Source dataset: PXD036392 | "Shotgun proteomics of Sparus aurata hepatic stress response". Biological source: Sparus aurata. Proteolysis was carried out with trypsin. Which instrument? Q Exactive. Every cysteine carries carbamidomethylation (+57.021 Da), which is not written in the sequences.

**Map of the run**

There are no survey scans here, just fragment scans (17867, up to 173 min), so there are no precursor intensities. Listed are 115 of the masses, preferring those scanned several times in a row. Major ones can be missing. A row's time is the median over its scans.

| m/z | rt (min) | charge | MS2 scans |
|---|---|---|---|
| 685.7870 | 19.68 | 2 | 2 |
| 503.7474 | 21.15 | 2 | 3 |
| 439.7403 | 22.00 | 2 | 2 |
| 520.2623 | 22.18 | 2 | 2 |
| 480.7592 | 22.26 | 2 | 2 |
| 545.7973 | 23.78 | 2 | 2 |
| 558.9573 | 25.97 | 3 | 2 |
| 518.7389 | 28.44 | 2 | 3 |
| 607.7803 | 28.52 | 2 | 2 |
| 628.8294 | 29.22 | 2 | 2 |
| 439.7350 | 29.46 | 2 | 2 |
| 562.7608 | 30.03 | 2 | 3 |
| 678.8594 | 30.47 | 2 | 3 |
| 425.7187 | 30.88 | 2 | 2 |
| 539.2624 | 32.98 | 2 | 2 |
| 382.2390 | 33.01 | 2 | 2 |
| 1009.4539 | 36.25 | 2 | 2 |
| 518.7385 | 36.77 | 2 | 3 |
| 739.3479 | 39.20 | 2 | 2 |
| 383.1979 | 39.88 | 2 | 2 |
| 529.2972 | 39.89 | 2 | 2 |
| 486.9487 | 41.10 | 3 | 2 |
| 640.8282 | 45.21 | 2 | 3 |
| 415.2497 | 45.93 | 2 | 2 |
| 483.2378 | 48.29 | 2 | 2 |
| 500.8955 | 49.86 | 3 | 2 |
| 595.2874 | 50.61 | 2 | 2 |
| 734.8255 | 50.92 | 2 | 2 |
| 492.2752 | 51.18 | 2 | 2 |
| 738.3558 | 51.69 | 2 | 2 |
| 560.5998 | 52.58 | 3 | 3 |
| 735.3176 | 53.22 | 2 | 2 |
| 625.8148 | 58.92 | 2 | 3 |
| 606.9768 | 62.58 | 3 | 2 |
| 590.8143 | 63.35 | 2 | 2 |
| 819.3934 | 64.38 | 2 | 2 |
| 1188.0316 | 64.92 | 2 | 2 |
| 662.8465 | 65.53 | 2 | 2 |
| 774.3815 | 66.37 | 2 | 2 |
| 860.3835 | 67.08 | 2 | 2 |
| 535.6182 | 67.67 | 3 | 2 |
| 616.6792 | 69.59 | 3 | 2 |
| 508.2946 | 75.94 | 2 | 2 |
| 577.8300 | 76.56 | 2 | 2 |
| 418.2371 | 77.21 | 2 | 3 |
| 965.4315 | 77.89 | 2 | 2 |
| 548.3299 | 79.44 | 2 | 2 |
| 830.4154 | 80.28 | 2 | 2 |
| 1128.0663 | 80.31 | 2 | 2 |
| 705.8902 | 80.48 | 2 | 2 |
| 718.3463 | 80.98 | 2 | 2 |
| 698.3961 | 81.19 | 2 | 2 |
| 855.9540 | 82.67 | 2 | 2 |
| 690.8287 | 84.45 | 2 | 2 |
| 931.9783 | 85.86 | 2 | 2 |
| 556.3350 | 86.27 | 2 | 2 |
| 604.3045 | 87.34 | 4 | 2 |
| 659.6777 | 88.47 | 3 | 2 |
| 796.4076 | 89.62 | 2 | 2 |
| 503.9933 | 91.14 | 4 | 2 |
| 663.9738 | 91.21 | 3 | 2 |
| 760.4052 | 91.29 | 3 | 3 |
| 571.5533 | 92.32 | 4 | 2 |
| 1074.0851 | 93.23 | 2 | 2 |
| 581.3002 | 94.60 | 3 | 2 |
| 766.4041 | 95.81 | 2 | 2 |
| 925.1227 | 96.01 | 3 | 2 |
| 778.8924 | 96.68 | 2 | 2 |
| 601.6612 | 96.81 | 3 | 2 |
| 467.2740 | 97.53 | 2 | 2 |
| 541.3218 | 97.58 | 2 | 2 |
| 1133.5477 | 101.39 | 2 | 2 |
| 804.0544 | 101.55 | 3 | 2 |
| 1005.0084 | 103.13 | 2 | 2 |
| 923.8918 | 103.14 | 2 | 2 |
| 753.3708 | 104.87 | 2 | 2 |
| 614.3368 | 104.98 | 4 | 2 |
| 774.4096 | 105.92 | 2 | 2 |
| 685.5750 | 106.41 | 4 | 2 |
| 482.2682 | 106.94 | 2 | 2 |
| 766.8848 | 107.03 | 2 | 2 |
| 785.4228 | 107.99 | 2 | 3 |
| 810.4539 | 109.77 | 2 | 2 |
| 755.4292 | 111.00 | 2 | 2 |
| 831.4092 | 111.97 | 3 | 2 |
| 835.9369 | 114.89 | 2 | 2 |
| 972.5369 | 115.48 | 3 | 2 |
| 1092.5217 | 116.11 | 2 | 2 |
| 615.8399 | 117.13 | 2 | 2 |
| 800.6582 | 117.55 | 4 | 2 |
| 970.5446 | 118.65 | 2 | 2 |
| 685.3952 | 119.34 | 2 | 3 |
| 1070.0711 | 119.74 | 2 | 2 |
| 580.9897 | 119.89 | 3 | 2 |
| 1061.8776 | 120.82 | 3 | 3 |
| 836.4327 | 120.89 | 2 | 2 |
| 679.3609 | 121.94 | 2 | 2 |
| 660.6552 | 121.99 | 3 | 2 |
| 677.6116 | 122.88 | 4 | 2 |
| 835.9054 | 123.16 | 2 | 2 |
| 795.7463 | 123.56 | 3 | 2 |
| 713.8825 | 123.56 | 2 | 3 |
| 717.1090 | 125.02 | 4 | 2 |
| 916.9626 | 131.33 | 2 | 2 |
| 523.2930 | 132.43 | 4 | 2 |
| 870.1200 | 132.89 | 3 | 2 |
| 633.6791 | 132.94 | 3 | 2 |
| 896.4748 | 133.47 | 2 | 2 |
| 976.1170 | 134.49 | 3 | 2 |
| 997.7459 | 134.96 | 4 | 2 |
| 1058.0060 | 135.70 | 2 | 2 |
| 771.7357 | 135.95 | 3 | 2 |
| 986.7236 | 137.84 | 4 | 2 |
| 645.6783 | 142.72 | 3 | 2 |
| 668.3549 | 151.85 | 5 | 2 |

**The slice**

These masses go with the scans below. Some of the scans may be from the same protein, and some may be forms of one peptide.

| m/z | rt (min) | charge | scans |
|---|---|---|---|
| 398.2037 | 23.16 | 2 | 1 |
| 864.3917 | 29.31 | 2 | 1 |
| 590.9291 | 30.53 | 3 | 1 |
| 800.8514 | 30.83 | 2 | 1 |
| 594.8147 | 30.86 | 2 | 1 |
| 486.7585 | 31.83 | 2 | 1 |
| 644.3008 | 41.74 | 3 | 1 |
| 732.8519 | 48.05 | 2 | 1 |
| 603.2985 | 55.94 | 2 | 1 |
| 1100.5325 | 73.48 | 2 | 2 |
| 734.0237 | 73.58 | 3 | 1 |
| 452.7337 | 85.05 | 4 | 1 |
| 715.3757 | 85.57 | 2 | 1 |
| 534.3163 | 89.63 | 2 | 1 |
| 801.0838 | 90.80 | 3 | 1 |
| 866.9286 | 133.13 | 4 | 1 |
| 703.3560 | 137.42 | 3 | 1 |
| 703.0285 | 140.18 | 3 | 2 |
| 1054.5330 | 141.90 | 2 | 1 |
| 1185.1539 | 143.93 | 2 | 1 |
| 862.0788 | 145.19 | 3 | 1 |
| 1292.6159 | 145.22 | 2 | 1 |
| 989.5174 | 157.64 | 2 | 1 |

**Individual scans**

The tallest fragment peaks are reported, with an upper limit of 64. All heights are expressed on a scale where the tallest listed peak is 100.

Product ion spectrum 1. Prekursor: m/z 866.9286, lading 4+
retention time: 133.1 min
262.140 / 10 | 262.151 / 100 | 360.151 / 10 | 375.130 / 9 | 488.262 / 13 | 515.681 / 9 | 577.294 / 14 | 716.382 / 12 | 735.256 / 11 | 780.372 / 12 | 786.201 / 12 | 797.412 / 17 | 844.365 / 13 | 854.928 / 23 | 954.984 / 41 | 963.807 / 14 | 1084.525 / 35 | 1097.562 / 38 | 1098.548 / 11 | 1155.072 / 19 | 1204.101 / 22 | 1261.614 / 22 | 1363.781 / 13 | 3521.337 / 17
Sequence: TITNFASAHDVDGNLSIDYLLNDRLESIDSR, probability 0.90
Matched peaks:
* 262.151 = y2
* 954.984 = y16^2
* 854.928 = y14^2
* 1261.614 = y22^2
* 1204.101 = y21^2
* 797.412 = y13^2
* 577.294 = b5
* 488.262 = y8^2
* 360.151 = y3-NH3

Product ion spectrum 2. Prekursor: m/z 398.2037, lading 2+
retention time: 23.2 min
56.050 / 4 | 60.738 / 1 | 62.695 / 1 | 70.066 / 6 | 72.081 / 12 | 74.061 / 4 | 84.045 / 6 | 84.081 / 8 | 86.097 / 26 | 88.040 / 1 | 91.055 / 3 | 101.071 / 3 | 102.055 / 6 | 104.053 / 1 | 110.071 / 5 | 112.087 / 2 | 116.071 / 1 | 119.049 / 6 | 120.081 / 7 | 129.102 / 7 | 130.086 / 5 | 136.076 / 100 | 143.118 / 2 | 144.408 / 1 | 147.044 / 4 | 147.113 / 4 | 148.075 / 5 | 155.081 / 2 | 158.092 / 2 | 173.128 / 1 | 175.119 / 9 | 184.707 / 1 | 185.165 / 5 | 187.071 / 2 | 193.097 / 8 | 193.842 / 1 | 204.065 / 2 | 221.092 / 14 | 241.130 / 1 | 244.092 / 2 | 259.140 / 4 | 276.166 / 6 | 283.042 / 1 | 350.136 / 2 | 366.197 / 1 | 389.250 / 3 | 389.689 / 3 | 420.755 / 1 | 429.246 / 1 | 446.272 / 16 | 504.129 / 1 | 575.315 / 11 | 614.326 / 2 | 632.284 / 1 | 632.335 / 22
Sequence: YGEGITR, probability 0.99
Matched peaks:
* 136.076 = immonium Y
* 86.097 = immonium L/I
* 632.335 = y6
* 446.272 = y4
* 221.092 = b2
* 575.315 = y5
* 175.119 = y1
* 193.097 = a2
* 102.055 = immonium E
* 84.045 = immonium E-H2O
* 276.166 = y2
* 74.061 = immonium T
* 259.140 = y2-NH3
* 389.250 = y3
* 389.689 = precursor-NH3^2
* 187.071 = int GE
* 244.092 = int GEG
* 158.092 = y1-NH3
* 614.326 = y6-H2O
* 350.136 = b3
* 112.087 = immonium R-NH3
* 429.246 = y4-NH3

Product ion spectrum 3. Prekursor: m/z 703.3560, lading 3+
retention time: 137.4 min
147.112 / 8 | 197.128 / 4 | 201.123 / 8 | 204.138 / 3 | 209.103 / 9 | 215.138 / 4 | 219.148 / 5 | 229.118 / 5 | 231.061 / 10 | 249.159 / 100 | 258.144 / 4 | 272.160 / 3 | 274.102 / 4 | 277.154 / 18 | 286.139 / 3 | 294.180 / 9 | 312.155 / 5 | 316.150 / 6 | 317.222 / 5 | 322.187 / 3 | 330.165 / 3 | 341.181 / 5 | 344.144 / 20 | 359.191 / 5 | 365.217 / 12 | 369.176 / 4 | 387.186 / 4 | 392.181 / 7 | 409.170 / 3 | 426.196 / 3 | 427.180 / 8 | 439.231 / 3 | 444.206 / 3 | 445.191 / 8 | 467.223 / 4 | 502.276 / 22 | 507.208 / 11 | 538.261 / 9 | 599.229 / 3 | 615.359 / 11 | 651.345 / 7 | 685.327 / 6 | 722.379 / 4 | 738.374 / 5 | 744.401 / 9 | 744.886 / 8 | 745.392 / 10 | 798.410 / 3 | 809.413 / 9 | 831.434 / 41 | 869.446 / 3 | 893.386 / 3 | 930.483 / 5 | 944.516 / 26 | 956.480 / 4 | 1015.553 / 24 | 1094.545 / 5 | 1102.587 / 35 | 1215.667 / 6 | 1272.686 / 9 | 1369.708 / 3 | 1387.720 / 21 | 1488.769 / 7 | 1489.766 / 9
Sequence: YIDDLTN(deam)GLSALSELHAFK, probability 0.99
Matched peaks:
* 249.159 = a2
* 831.434 = y7
* 1102.587 = y10
* 944.516 = y8
* 1015.553 = y9
* 502.276 = y4
* 1387.720 = y13
* 344.144 = int IDD
* 277.154 = b2
* 365.217 = y3
* 507.208 = b4
* 615.359 = y5
* 231.061 = int DD
* 745.392 = y14^2 isotope
* 1272.686 = y12
* 294.180 = y2
* 744.401 = y6
* 1489.766 = y14 isotope
* 209.103 = int HA
* 445.191 = int DDLT
* 201.123 = int LS
* 147.112 = y1
* 744.886 = y14^2
* 1488.769 = y14
* 392.181 = b3
* 1215.667 = y11
* 229.118 = int ID
* 359.191 = int SALS
* 312.155 = int DLT-H2O
* 467.223 = int SELH
* 215.138 = int LT
* 258.144 = int GLS
* 197.128 = int LT-H2O
* 387.186 = int LTN(deam)G
* 274.102 = int TN(deam)G
* 272.160 = int LSA
* 893.386 = b8
* 330.165 = int DLT
* 1369.708 = y13-H2O
* 286.139 = int N(deam)GL
* 322.187 = int LHA

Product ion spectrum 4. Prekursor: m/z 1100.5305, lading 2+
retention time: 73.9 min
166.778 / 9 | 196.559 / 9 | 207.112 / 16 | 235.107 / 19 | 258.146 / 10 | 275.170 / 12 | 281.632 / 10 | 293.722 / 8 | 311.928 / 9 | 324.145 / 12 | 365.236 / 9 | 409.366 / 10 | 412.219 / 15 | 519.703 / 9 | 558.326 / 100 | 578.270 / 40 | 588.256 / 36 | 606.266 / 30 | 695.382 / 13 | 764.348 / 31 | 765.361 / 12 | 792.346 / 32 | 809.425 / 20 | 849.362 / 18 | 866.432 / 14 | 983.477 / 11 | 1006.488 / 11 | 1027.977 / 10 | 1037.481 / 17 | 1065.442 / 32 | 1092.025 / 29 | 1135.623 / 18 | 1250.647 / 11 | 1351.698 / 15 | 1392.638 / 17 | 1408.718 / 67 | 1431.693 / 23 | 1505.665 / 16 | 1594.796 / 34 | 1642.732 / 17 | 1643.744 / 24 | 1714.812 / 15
Sequence: AYFSHWGTDLNVNHPSVQK, probability 0.99
Matched peaks:
* 558.326 = y5
* 1408.718 = y13
* 578.270 = a5
* 588.256 = b5-H2O
* 1594.796 = y14
* 792.346 = b6
* 1065.442 = b9
* 764.348 = a6
* 606.266 = b5
* 1092.025 = precursor-NH3^2
* 1643.744 = b14 isotope
* 809.425 = y7
* 235.107 = b2
* 1135.623 = y10
* 849.362 = b7
* 1642.732 = b14
* 207.112 = a2
* 412.219 = int PSVQ
* 1351.698 = y12
* 866.432 = y15^2
* 695.382 = y6
* 324.145 = int HW
* 275.170 = y2
* 1250.647 = y11
* 983.477 = y17^2
* 258.146 = y2-NH3

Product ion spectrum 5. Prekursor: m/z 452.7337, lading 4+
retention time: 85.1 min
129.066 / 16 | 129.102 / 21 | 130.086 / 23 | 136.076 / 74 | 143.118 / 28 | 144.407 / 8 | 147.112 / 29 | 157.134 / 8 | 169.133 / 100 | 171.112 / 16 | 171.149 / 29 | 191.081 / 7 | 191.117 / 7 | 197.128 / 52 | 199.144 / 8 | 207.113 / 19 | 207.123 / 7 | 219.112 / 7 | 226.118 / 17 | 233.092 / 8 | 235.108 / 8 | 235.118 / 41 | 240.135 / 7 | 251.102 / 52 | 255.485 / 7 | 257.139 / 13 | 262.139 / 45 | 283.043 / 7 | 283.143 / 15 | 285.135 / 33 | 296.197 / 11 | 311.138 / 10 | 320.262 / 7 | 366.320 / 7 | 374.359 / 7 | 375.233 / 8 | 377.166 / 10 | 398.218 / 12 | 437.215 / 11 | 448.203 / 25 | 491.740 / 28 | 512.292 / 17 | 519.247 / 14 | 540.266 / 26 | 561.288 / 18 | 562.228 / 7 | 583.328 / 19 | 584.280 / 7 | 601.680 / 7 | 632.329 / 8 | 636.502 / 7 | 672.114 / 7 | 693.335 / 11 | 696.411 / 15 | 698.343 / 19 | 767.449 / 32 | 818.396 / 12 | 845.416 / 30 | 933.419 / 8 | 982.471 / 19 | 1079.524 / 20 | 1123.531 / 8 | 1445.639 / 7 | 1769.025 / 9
Sequence: GAPVVASFPHFHLADDK, probability 0.99
Matched peaks:
* 262.139 = y2
* 845.416 = y7
* 147.112 = y1
* 491.740 = y8^2
* 540.266 = y9^2
* 448.203 = y4
* 130.086 = y1-NH3
* 129.102 = y1-H2O
* 1079.524 = y9
* 982.471 = y8
* 698.343 = y6
* 561.288 = y5
* 226.118 = b3
* 129.066 = b2
* 519.247 = int PHFH
* 398.218 = int FHL
* 296.197 = int PVV
* 437.215 = int HLAD
* 377.166 = y3
* 632.329 = int PHFHL

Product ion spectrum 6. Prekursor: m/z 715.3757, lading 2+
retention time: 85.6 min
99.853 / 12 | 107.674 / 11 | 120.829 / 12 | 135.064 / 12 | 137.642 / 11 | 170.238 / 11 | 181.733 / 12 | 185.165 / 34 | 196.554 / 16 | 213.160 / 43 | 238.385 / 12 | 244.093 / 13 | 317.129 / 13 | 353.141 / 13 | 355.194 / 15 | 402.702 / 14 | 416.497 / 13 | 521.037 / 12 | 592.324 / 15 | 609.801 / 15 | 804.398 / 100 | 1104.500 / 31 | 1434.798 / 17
Sequence: VLIGQDPDNFVGR, probability 0.90
Matched peaks:
* 804.398 = y7
* 213.160 = b2
* 185.165 = a2
* 1104.500 = y10
* 592.324 = y5
* 402.702 = y7^2
* 244.093 = int QD

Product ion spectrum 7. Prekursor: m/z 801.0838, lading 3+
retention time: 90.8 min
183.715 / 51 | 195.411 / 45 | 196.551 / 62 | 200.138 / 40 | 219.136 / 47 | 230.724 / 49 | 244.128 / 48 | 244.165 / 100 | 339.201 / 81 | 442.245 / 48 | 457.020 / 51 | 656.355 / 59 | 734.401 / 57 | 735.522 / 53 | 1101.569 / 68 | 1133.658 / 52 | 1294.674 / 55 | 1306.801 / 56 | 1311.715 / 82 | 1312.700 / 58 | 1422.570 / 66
Sequence: DKIEFIDAGTPITNTHYIGAPK, probability 0.60; else none of these, probability 0.40
Matched peaks:
* 244.165 = y2
* 1311.715 = y12
* 339.201 = b3-H2O
* 1101.569 = y10
* 656.355 = y12^2
* 1294.674 = y12-NH3
* 244.128 = b2

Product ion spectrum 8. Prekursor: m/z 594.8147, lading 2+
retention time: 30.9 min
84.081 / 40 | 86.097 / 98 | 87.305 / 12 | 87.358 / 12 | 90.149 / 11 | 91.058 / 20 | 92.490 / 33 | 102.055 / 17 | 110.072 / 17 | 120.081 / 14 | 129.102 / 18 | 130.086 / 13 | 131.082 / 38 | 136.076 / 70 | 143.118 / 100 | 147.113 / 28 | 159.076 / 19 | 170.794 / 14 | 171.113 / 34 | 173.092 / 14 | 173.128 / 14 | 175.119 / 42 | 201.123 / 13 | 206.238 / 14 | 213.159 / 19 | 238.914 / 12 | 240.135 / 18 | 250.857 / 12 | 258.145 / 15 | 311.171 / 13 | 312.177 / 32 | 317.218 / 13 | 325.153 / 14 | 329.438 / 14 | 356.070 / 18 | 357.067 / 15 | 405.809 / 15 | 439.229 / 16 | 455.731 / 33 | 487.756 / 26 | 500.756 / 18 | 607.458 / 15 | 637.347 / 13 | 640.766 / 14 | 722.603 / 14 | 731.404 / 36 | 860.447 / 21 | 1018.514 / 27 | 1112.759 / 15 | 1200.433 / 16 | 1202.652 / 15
Sequence: GLSAESNAAAAVK, probability 0.99
Matched peaks:
* 143.118 = a2
* 86.097 = immonium L/I
* 84.081 = immonium K-NH3
* 731.404 = y8
* 171.113 = b2
* 147.113 = y1
* 1018.514 = y11
* 860.447 = y9
* 240.135 = b3-H2O
* 129.102 = y1-H2O
* 500.756 = y11-H2O^2
* 102.055 = immonium E
* 258.145 = b3
* 130.086 = y1-NH3
* 317.218 = y3
* 311.171 = b4-H2O

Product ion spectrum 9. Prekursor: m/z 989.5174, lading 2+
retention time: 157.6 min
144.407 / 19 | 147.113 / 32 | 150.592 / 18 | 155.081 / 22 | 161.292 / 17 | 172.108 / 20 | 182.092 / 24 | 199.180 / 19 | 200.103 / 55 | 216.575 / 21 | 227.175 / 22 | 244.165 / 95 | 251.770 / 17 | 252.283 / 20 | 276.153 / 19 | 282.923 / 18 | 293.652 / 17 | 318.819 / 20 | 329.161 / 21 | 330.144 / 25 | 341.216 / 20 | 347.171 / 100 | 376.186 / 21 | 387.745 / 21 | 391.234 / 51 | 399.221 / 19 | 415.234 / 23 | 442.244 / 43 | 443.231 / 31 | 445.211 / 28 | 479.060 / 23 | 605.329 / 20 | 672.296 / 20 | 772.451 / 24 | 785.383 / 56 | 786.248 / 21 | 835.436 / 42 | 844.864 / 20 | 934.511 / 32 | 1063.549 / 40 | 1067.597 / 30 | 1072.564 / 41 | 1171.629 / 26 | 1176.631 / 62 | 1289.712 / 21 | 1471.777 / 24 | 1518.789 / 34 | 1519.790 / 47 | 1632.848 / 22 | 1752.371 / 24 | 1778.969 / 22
Sequence: QAFIDNILEVVMDVFPK, probability 0.99
Matched peaks:
* 347.171 = b3
* 244.165 = y2
* 1176.631 = y10
* 785.383 = b7-NH3
* 200.103 = b2
* 391.234 = y3
* 1519.790 = y13 isotope
* 442.244 = b4-H2O
* 835.436 = y7
* 1063.549 = y9
* 1518.789 = y13
* 934.511 = y8
* 147.113 = y1
* 443.231 = b4-NH3
* 445.211 = int VVMD
* 330.144 = b3-NH3
* 182.092 = b2-H2O
* 227.175 = int IL
* 1289.712 = y11
* 329.161 = b3-H2O
* 376.186 = int FID
* 341.216 = int NIL
* 605.329 = y5
* 172.108 = a2
* 672.296 = b6-NH3
* 199.180 = int IL-CO

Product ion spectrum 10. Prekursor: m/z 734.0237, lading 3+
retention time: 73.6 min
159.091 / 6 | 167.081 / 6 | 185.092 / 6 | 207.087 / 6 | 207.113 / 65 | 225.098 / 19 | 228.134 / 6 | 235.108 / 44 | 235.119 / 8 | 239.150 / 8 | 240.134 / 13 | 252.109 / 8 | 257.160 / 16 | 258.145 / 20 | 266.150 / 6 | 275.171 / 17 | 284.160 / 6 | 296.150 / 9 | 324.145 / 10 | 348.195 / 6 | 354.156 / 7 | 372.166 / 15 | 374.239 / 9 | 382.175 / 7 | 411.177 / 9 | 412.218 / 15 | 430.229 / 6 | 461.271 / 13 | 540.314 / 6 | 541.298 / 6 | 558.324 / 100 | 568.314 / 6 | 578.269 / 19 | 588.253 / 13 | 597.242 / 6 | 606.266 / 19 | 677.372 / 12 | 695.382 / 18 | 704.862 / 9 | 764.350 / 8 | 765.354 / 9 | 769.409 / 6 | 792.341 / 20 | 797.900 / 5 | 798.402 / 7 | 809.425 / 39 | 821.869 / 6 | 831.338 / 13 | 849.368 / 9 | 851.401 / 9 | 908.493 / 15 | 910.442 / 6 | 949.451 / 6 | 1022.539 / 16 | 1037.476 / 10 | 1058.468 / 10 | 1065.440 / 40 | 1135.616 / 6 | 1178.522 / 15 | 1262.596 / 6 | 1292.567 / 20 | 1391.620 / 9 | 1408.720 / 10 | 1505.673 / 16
Same neutral mass as scan 4, in a different charge state and at about the same time. Recurring here: scan 4's b7, b9, y2, y5, y6, y7, y10 and y13.
Sequence: AYFSHWGTDLNVNHPSVQK, probability 0.99
Matched peaks:
* 558.324 = y5
* 207.113 = a2
* 235.108 = b2
* 1065.440 = b9
* 809.425 = y7
* 792.341 = b6
* 258.145 = y2-NH3
* 1292.567 = b11
* 225.098 = int SH
* 578.269 = a5
* 606.266 = b5
* 695.382 = y6
* 275.171 = y2
* 257.160 = y2-H2O
* 1022.539 = y9
* 1505.673 = b13
* 412.218 = int PSVQ
* 908.493 = y8
* 1178.522 = b10
* 372.166 = int FSH
* 588.253 = b5-H2O
* 461.271 = y4
* 677.372 = y6-H2O
* 324.145 = int HW
* 1408.720 = y13
* 849.368 = b7
* 374.239 = y3
* 296.150 = int HW-CO
* 411.177 = int SHW
* 704.862 = y13^2
* 764.350 = a6
* 252.109 = int NH
* 235.119 = int HP
* 354.156 = int FSH-H2O
* 382.175 = b3
* 798.402 = y14^2 isotope
* 266.150 = int PSV-H2O
* 821.869 = b14^2
* 1135.616 = y10
* 185.092 = int PS
* 228.134 = int LN
* 284.160 = int PSV
* 540.314 = y5-H2O
* 568.314 = y10^2
* 159.091 = immonium W
* 541.298 = y5-NH3
* 207.087 = int SH-H2O
* 167.081 = int PS-H2O
* 348.195 = y6^2
* 797.900 = y14^2

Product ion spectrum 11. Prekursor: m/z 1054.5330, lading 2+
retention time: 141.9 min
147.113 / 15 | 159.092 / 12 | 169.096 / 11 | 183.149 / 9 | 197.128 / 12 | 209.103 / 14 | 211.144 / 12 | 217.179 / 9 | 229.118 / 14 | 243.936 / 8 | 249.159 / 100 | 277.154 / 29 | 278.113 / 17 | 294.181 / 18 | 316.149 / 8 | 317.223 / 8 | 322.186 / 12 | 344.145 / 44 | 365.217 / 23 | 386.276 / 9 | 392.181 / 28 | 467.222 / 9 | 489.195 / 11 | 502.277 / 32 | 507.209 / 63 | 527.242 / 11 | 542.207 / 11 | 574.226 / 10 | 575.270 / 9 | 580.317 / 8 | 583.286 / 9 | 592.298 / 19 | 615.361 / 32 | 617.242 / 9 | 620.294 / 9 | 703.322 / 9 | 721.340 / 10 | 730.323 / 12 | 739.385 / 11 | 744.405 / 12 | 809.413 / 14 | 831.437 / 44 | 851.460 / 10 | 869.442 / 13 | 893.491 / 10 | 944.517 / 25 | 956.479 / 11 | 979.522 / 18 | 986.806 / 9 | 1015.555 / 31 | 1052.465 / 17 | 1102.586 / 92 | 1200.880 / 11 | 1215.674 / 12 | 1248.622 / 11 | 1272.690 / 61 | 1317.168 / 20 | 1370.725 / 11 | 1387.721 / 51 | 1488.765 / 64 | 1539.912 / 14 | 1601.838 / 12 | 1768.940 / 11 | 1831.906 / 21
The same neutral mass as scan 3, in a different charge state, but 4 min later. Shared peaks include that scan's y7, y8, y9, y10, y11, y12, y13 and y14.
Sequence: YIDDLTN(deam)GLSALSELHAFK, probability 0.99
Matched peaks:
* 249.159 = a2
* 1102.586 = y10
* 1488.765 = y14
* 507.209 = b4
* 1272.690 = y12
* 1387.721 = y13
* 831.437 = y7
* 344.145 = int IDD
* 502.277 = y4
* 615.361 = y5
* 1015.555 = y9
* 277.154 = b2
* 392.181 = b3
* 944.517 = y8
* 365.217 = y3
* 1831.906 = y17
* 592.298 = a5
* 294.181 = y2
* 147.113 = y1
* 209.103 = int HA
* 229.118 = int ID
* 1601.838 = y15
* 1215.674 = y11
* 744.405 = y6
* 322.186 = int LHA
* 489.195 = b4-H2O
* 721.340 = b6
* 467.222 = int SELH
* 703.322 = b6-H2O
* 620.294 = b5

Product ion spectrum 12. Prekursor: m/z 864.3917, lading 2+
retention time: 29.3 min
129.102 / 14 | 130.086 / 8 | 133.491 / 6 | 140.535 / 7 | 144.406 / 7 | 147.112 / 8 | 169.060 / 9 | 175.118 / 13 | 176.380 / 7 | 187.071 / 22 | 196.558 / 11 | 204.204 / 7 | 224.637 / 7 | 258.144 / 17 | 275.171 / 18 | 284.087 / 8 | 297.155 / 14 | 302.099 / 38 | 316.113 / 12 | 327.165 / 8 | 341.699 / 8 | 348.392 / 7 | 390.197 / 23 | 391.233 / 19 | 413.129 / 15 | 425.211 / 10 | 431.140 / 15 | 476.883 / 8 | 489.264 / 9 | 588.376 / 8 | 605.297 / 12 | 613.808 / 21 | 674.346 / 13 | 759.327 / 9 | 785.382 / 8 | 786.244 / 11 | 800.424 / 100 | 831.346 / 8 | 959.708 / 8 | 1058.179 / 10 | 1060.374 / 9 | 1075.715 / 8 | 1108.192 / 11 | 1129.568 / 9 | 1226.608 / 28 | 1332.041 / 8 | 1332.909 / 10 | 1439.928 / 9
Sequence: (ac)-SGEDAPAQQQNAVDQK, probability 0.99
Matched peaks:
* 302.099 = int GED
* 1226.608 = y11
* 390.197 = y3
* 187.071 = b2
* 613.808 = y11^2
* 275.171 = y2
* 258.144 = y2-NH3
* 413.129 = b4-H2O
* 431.140 = b4
* 297.155 = int PAQ
* 129.102 = y1-H2O
* 674.346 = y6
* 316.113 = b3
* 605.297 = y11-NH3^2
* 425.211 = int PAQQ
* 489.264 = y4
* 169.060 = b2-H2O
* 785.382 = y7-NH3
* 147.112 = y1
* 284.087 = int GED-H2O
* 130.086 = y1-NH3

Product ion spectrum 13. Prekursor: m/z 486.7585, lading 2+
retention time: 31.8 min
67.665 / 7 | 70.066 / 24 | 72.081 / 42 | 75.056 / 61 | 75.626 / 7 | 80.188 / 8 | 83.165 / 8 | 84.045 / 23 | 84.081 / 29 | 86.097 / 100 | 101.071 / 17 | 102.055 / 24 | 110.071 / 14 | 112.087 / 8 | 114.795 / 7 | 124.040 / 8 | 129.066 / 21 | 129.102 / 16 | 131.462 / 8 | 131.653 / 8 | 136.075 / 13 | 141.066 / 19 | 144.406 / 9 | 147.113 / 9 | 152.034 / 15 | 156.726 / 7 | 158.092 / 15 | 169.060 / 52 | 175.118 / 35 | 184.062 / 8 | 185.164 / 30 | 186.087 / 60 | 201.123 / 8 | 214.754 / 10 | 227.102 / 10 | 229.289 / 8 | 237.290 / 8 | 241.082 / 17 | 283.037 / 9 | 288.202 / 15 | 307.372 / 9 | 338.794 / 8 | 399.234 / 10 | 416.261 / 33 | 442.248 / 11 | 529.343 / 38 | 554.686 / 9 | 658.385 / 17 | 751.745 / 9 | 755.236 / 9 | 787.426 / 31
Sequence: GQEEIQIR, probability 0.99
Matched peaks:
* 86.097 = immonium L/I
* 186.087 = b2
* 169.060 = b2-NH3
* 529.343 = y4
* 175.118 = y1
* 416.261 = y3
* 787.426 = y6
* 102.055 = immonium E
* 84.045 = immonium E-H2O
* 101.071 = immonium Q
* 658.385 = y5
* 288.202 = y2
* 158.092 = a2
* 399.234 = y3-NH3
* 112.087 = immonium R-NH3

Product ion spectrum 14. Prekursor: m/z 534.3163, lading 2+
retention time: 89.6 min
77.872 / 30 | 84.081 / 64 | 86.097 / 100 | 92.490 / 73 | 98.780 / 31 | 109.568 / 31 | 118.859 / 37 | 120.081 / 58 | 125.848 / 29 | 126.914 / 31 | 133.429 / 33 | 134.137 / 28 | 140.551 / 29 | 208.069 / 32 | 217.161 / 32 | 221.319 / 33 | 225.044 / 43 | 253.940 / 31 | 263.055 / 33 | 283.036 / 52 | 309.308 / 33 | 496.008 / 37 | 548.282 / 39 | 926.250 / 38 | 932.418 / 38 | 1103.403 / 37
Sequence: RLYDLFLK, probability 0.60; else none of these, probability 0.40
Matched peaks:
* 86.097 = immonium L/I
* 84.081 = immonium K-NH3
* 120.081 = immonium F
* 548.282 = b4

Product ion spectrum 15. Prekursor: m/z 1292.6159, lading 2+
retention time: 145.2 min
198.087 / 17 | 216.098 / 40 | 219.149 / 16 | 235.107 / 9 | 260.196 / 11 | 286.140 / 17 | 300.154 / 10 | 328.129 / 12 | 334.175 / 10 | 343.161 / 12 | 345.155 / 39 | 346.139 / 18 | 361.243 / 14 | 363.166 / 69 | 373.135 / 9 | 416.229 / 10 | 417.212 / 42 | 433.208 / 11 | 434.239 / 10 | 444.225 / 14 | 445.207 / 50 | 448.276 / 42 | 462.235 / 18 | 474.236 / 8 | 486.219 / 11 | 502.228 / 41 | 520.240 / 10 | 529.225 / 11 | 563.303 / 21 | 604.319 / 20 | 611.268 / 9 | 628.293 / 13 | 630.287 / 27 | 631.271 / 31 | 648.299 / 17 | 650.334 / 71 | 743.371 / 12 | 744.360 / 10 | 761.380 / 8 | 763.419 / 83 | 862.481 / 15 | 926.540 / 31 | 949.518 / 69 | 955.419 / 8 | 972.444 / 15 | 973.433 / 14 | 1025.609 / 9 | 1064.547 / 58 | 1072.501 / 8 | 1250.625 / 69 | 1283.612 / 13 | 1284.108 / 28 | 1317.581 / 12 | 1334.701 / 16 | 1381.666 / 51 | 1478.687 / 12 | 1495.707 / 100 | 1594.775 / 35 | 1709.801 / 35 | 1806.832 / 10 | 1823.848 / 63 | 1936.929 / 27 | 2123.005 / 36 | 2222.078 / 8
Sequence: QSFVGEINDVNMWDSVLSDSTIK, probability 0.99
Matched peaks:
* 1495.707 = y13
* 763.419 = y7
* 650.334 = y6
* 949.518 = y9
* 363.166 = b3
* 1250.625 = y11
* 1823.848 = y16
* 1064.547 = y10
* 1381.666 = y12
* 445.207 = b4-NH3
* 448.276 = y4
* 502.228 = b5-NH3
* 216.098 = b2
* 345.155 = b3-H2O
* 2123.005 = y19
* 1709.801 = y15
* 1594.775 = y14
* 631.271 = b6-NH3
* 1284.108 = precursor-NH3^2
* 1936.929 = y17
* 630.287 = b6-H2O
* 563.303 = y5
* 462.235 = b4
* 346.139 = b3-NH3
* 648.299 = b6
* 198.087 = b2-H2O
* 286.140 = int VGE
* 972.444 = b9-H2O
* 862.481 = y8
* 361.243 = y3
* 444.225 = b4-H2O
* 973.433 = b9-NH3
* 1283.612 = precursor-H2O^2
* 1478.687 = y13-NH3
* 743.371 = b7-H2O
* 343.161 = int IND
* 1317.581 = b12-NH3
* 433.208 = int FVGE
* 260.196 = y2
* 744.360 = b7-NH3
* 1806.832 = y16-NH3
* 334.175 = int SFV
* 300.154 = int GEI
* 434.239 = a4
* 235.107 = int SF
* 761.380 = b7
* 1072.501 = b10-NH3
* 2222.078 = y20

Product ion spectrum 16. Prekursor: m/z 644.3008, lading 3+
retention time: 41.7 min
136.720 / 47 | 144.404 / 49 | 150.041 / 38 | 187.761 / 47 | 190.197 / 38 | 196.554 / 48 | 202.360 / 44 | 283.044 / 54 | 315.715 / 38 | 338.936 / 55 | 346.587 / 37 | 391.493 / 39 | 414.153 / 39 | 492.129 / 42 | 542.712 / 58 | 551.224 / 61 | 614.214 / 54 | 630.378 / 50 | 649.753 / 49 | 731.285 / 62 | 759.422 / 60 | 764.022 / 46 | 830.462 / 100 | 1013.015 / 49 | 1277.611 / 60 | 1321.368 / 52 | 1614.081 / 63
Sequence: KEEDNDQGNAAELEQLK, probability 0.90
Matched peaks:
* 830.462 = y7
* 731.285 = b6
* 551.224 = b10^2
* 759.422 = y6
* 542.712 = b10-NH3^2
* 630.378 = y5

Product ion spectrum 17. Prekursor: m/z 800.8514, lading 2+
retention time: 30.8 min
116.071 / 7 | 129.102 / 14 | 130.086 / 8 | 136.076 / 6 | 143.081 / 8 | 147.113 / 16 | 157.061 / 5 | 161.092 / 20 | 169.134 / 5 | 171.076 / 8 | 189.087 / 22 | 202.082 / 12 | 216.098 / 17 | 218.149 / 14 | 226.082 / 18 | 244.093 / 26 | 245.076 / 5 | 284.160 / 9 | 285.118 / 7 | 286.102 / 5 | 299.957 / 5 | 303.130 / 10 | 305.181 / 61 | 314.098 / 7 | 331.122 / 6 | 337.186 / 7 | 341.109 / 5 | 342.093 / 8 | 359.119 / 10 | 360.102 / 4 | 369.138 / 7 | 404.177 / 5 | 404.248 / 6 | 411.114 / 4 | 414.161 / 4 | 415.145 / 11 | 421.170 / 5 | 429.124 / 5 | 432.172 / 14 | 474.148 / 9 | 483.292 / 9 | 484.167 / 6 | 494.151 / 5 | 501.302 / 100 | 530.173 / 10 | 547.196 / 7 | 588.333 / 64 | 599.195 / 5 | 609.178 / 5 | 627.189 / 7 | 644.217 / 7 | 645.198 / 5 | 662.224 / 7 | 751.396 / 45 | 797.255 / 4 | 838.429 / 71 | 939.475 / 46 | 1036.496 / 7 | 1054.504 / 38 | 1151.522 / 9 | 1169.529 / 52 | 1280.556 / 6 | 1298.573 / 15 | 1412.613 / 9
Sequence: TSNEDDTSYSPVSAK, probability 0.99
Matched peaks:
* 501.302 = y5
* 838.429 = y8
* 588.333 = y6
* 305.181 = y3
* 1169.529 = y11
* 939.475 = y9
* 751.396 = y7
* 1054.504 = y10
* 244.093 = int NE
* 189.087 = b2
* 161.092 = a2
* 226.082 = int NE-H2O
* 216.098 = int NE-CO
* 147.113 = y1
* 1298.573 = y12
* 218.149 = y2
* 432.172 = b4
* 129.102 = y1-H2O
* 202.082 = int SN
* 415.145 = b4-NH3
* 530.173 = b5-NH3
* 303.130 = b3
* 359.119 = int NED
* 284.160 = int SPV
* 1412.613 = y13
* 1151.522 = y11-H2O
* 483.292 = y5-H2O
* 474.148 = int NEDD
* 171.076 = b2-H2O
* 342.093 = int EDD-H2O
* 130.086 = y1-NH3
* 285.118 = b3-H2O
* 644.217 = b6-H2O
* 1036.496 = y10-H2O
* 662.224 = b6
* 547.196 = b5
* 404.248 = y4
* 331.122 = int SNE
* 136.076 = immonium Y
* 1280.556 = y12-H2O
* 245.076 = int ED
* 341.109 = int NED-H2O
* 286.102 = b3-NH3
* 645.198 = b6-NH3
* 404.177 = a4
* 360.102 = int EDD
* 414.161 = b4-H2O

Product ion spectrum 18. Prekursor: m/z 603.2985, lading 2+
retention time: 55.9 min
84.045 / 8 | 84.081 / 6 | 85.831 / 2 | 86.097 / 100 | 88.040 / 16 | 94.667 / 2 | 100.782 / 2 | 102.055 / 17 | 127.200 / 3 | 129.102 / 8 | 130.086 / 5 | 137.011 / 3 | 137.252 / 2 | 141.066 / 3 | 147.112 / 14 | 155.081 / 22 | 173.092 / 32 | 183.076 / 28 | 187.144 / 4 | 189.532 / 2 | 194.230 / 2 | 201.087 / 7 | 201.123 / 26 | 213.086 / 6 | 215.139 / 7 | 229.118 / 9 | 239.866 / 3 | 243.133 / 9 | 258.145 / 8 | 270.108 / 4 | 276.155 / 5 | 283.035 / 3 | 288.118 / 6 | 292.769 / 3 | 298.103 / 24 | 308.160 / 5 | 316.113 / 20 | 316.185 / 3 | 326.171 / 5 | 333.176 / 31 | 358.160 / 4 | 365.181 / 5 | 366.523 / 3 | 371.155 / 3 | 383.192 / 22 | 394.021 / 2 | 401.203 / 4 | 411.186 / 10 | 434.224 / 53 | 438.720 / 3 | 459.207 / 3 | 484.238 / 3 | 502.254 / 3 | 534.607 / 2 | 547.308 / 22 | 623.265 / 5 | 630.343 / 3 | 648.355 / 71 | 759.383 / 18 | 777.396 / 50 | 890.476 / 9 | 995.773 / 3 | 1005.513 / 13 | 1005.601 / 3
Sequence: EADLETITGEK, probability 0.99
Matched peaks:
* 86.097 = immonium L/I
* 648.355 = y6
* 434.224 = y4
* 777.396 = y7
* 173.092 = a2
* 333.176 = y3
* 183.076 = b2-H2O
* 201.123 = int DL-CO
* 298.103 = b3-H2O
* 547.308 = y5
* 316.113 = b3
* 759.383 = y7-H2O
* 102.055 = a1
* 88.040 = immonium D
* 147.112 = y1
* 1005.513 = y9
* 411.186 = b4-H2O
* 229.118 = int DL
* 890.476 = y8
* 243.133 = int LE
* 84.045 = immonium E-H2O
* 129.102 = y1-H2O
* 258.145 = y2-H2O
* 201.087 = b2
* 215.139 = int TI
* 84.081 = immonium K-NH3
* 288.118 = a3
* 130.086 = y1-NH3
* 276.155 = y2
* 401.203 = int ITGE
* 187.144 = int TI-CO
* 358.160 = int DLE
* 630.343 = y6-H2O
* 459.207 = int DLET
* 316.185 = int TIT

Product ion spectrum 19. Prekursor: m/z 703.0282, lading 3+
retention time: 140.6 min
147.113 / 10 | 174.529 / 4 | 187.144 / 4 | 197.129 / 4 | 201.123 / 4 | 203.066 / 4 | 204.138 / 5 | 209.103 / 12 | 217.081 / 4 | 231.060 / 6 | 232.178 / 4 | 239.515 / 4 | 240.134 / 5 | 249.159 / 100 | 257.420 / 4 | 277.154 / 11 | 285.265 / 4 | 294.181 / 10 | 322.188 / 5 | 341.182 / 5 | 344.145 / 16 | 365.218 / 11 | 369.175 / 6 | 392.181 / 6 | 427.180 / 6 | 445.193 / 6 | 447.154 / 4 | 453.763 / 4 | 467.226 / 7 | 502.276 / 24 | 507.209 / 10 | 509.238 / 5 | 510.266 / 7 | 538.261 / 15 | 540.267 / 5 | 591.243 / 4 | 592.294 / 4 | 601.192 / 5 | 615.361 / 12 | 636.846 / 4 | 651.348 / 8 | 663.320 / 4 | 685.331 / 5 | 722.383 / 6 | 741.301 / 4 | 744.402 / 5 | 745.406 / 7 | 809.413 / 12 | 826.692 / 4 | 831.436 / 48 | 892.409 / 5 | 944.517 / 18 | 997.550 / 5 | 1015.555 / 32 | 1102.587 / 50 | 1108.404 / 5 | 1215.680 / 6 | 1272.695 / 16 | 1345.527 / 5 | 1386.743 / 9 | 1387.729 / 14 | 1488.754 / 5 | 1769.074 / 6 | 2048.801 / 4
Relative to scan 3, the neutral mass is about 0.98 Da lighter. The peaks in common include that scan's y5, y6, y7, y8, y9, y10, y11 and y12. Shifted by that mass: that scan's b8 to 892.409, y13 to 1386.743.
Sequence: YIDDLTNGLSALSELHAFK, probability 0.99
Matched peaks:
* 249.159 = a2
* 1102.587 = y10
* 831.436 = y7
* 1015.555 = y9
* 502.276 = y4
* 944.517 = y8
* 1272.695 = y12
* 344.145 = int IDD
* 615.361 = y5
* 209.103 = int HA
* 277.154 = b2
* 365.218 = y3
* 294.181 = y2
* 507.209 = b4
* 147.113 = y1
* 1386.743 = y13
* 467.226 = int SELH
* 392.181 = b3
* 1215.680 = y11
* 445.193 = int DDLT
* 231.060 = int DD
* 997.550 = y9-H2O
* 744.402 = y6
* 892.409 = b8
* 322.188 = int LHA
* 201.123 = int LS
* 636.846 = y12^2
* 217.081 = int SE
* 203.066 = int DD-CO

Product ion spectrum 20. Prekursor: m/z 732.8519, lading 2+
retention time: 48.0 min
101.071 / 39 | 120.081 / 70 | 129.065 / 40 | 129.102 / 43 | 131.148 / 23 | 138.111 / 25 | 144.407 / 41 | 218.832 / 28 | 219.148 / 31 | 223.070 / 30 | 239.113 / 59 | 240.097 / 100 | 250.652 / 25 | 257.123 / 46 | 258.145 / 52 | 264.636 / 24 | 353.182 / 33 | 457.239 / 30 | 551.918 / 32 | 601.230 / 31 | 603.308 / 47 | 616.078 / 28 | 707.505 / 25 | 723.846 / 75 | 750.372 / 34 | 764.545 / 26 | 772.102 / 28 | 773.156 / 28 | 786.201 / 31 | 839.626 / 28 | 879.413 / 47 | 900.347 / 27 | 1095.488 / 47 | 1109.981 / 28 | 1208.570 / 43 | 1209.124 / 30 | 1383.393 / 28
Sequence: QQLSEEFEQAQK, probability 0.99
Matched peaks:
* 240.097 = b2-NH3
* 723.846 = precursor-H2O^2
* 120.081 = immonium F
* 239.113 = b2-H2O
* 258.145 = y2-NH3
* 1095.488 = y9
* 603.308 = y5
* 879.413 = y7
* 257.123 = b2
* 129.102 = y1-H2O
* 1208.570 = y10
* 101.071 = a1
* 750.372 = y6
* 353.182 = b3-NH3
* 457.239 = b4

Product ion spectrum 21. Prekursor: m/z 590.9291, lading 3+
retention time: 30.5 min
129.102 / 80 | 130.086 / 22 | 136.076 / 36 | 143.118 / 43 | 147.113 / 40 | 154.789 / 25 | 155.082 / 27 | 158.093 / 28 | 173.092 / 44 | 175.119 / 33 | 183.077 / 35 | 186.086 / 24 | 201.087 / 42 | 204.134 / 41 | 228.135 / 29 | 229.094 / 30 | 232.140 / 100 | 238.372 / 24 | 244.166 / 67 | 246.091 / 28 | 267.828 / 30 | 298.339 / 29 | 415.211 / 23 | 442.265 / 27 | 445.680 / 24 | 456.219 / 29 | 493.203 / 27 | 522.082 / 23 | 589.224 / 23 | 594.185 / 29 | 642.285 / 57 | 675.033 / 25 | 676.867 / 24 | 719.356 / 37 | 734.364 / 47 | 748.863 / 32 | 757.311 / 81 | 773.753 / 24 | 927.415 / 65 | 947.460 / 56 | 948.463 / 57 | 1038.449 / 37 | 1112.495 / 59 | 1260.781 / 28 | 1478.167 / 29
Sequence: EAVNNMGQGLDADHDGK, probability 0.99
Matched peaks:
* 757.311 = y7
* 129.102 = y1-H2O
* 927.415 = y9
* 1112.495 = y11
* 642.285 = y6
* 173.092 = a2
* 201.087 = b2
* 204.134 = y2
* 147.113 = y1
* 1038.449 = y10-NH3
* 183.077 = b2-H2O
* 456.219 = y4
* 130.086 = y1-NH3

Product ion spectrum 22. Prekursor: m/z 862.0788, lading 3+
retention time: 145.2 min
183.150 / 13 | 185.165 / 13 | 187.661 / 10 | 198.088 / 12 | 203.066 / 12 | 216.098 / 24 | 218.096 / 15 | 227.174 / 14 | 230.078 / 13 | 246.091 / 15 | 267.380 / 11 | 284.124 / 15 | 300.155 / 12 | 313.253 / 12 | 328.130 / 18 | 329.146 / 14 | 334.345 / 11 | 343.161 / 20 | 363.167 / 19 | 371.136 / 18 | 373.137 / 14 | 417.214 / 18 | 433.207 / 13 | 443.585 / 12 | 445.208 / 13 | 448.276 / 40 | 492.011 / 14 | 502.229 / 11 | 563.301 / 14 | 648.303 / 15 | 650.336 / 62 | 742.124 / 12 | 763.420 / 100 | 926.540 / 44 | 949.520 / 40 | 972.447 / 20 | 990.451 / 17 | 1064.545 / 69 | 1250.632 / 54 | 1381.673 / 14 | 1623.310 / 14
The same neutral mass as scan 15, in a different charge state and at about the same time. Shared peaks include scan 15's y4, y5, y6, y7, y9, y10, y11 and y12.
Sequence: QSFVGEINDVNMWDSVLSDSTIK, probability 0.99
Matched peaks:
* 763.420 = y7
* 1064.545 = y10
* 650.336 = y6
* 1250.632 = y11
* 949.520 = y9
* 448.276 = y4
* 216.098 = b2
* 343.161 = int IND
* 972.447 = b9-H2O
* 363.167 = b3
* 990.451 = b9
* 246.091 = int NM
* 648.303 = b6
* 218.096 = int NM-CO
* 329.146 = int NDV
* 1381.673 = y12
* 563.301 = y5
* 445.208 = b4-NH3
* 230.078 = int ND
* 433.207 = int FVGE
* 203.066 = int DS
* 198.088 = b2-H2O
* 300.155 = int GEI
* 502.229 = b5-NH3

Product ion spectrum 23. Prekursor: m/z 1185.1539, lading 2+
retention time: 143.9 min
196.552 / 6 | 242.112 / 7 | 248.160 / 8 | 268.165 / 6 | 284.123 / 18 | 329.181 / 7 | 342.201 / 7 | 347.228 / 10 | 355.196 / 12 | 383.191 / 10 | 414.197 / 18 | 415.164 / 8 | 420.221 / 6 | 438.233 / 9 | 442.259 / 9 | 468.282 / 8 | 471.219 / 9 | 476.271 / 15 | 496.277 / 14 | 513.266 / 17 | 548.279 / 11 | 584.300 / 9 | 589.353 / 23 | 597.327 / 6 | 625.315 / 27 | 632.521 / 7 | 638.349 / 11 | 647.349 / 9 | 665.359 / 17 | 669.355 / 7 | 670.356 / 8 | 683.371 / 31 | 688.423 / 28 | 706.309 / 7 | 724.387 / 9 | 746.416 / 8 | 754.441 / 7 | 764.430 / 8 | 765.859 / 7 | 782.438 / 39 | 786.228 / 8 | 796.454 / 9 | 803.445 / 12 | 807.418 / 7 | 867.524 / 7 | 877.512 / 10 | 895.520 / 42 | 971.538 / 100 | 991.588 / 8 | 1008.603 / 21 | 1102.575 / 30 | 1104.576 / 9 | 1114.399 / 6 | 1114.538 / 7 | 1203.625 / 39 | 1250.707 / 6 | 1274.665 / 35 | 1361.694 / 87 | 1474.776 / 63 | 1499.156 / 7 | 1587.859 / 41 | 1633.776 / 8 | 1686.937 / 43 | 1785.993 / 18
Sequence: LGPSTQVVLLSATMPADVLEVTK, probability 0.99
Matched peaks:
* 971.538 = y9
* 1361.694 = y13
* 1474.776 = y14
* 1686.937 = y16
* 895.520 = b9
* 1587.859 = y15
* 782.438 = b8
* 1203.625 = y11
* 1274.665 = y12
* 683.371 = b7
* 1102.575 = y10
* 688.423 = y6
* 625.315 = int PADVLE
* 589.353 = y5
* 1008.603 = b10
* 1785.993 = y17
* 284.123 = int PAD
* 414.197 = int PSTQ
* 665.359 = b7-H2O
* 513.266 = int PSTQV
* 476.271 = y4
* 496.277 = int PADVL
* 355.196 = b4
* 803.445 = y7
* 347.228 = y3
* 383.191 = int PADV
* 877.512 = b9-H2O
* 438.233 = b5-H2O
* 584.300 = b6
* 764.430 = b8-H2O
* 991.588 = b10-NH3
* 415.164 = int MPAD
* 248.160 = y2
* 342.201 = int VLE
* 867.524 = a9
* 754.441 = a8
* 329.181 = int TQV
* 242.112 = int GPS
* 268.165 = b3
* 1250.707 = b13-NH3

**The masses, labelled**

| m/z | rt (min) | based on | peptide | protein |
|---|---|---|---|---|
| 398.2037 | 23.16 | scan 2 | YGEGITR | CRYL1 |
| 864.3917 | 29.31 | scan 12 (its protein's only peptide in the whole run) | (ac)-SGEDAPAQQQNAVDQK | VAT1 (rests on one peptide) |
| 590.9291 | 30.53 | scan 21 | EAVNNMGQGLDADHDGK | s100u |
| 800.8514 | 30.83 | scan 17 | TSNEDDTSYSPVSAK | Lysosome membrane protein 2-like (A0A671V3F1) |
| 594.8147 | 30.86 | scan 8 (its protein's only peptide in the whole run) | GLSAESNAAAAVK | HKDC1 (rests on one peptide) |
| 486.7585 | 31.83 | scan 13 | GQEEIQIR | RETSAT |
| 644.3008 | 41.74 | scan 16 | KEEDNDQGNAAELEQLK | RRBP1 |
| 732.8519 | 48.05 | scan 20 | QQLSEEFEQAQK | RRBP1 |
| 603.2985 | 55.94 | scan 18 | EADLETITGEK | FABP1 |
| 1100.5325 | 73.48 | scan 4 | AYFSHWGTDLNVNHPSVQK | Alpha-1 globin (Q19LH3) |
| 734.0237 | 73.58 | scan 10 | AYFSHWGTDLNVNHPSVQK | Alpha-1 globin (Q19LH3) |
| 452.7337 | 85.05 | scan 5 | GAPVVASFPHFHLADDK | Lysosome membrane protein 2-like (A0A671V3F1) |
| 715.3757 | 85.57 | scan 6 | VLIGQDPDNFVGR | Pentraxin family member (A0A671X312) |
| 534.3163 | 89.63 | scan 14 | RLYDLFLK (uncertain) | SUCLG2, if the peptide is right |
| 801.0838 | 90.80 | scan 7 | DKIEFIDAGTPITNTHYIGAPK (uncertain) | RETSAT, if the peptide is right |
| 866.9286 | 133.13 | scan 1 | TITNFASAHDVDGNLSIDYLLNDRLESIDSR | tgm2l |
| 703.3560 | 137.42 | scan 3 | YIDDLTN(deam)GLSALSELHAFK | Alpha-1 globin (Q19LH3) |
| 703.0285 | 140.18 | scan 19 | YIDDLTNGLSALSELHAFK | Alpha-1 globin (Q19LH3) |
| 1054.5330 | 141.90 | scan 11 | YIDDLTN(deam)GLSALSELHAFK | Alpha-1 globin (Q19LH3) |
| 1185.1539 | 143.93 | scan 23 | LGPSTQVVLLSATMPADVLEVTK | RNA helicase (A0A671XKQ0) |
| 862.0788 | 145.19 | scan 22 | QSFVGEINDVNMWDSVLSDSTIK | Pentraxin family member (A0A671X312) |
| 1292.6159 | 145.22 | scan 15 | QSFVGEINDVNMWDSVLSDSTIK | Pentraxin family member (A0A671X312) |
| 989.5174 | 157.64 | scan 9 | QAFIDNILEVVMDVFPK | RETSAT |

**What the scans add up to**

- Scans 3, 4, 10, 11 and 19: 2 peptides of Alpha-1 globin (LOC115576217, Q19LH3). These scans cover residues 42-60 and 75-93 of its 144 residues.
- Scans 5 and 17: 2 peptides of Lysosome membrane protein 2-like (LOC115592573, A0A671V3F1). These scans cover residues 337-353 and 484-498 of its 519 residues.
- Scans 6, 15 and 22: 2 peptides of Pentraxin family member (LOC115576426, A0A671X312). These scans cover residues 160-172 and 177-199 of its 233 residues.
- Scans 9 and 13: 2 peptides of All-trans-retinol 13,14-reductase (RETSAT, A0A671VYE8). These scans cover residues 335-342 and 487-503 of its 610 residues. Scan 7 may belong here too.
- Scans 16 and 20: 2 peptides of Ribosome binding protein 1a (RRBP1, A0A671YV38). These scans cover residues 629-645 and 991-1002 of its 1092 residues.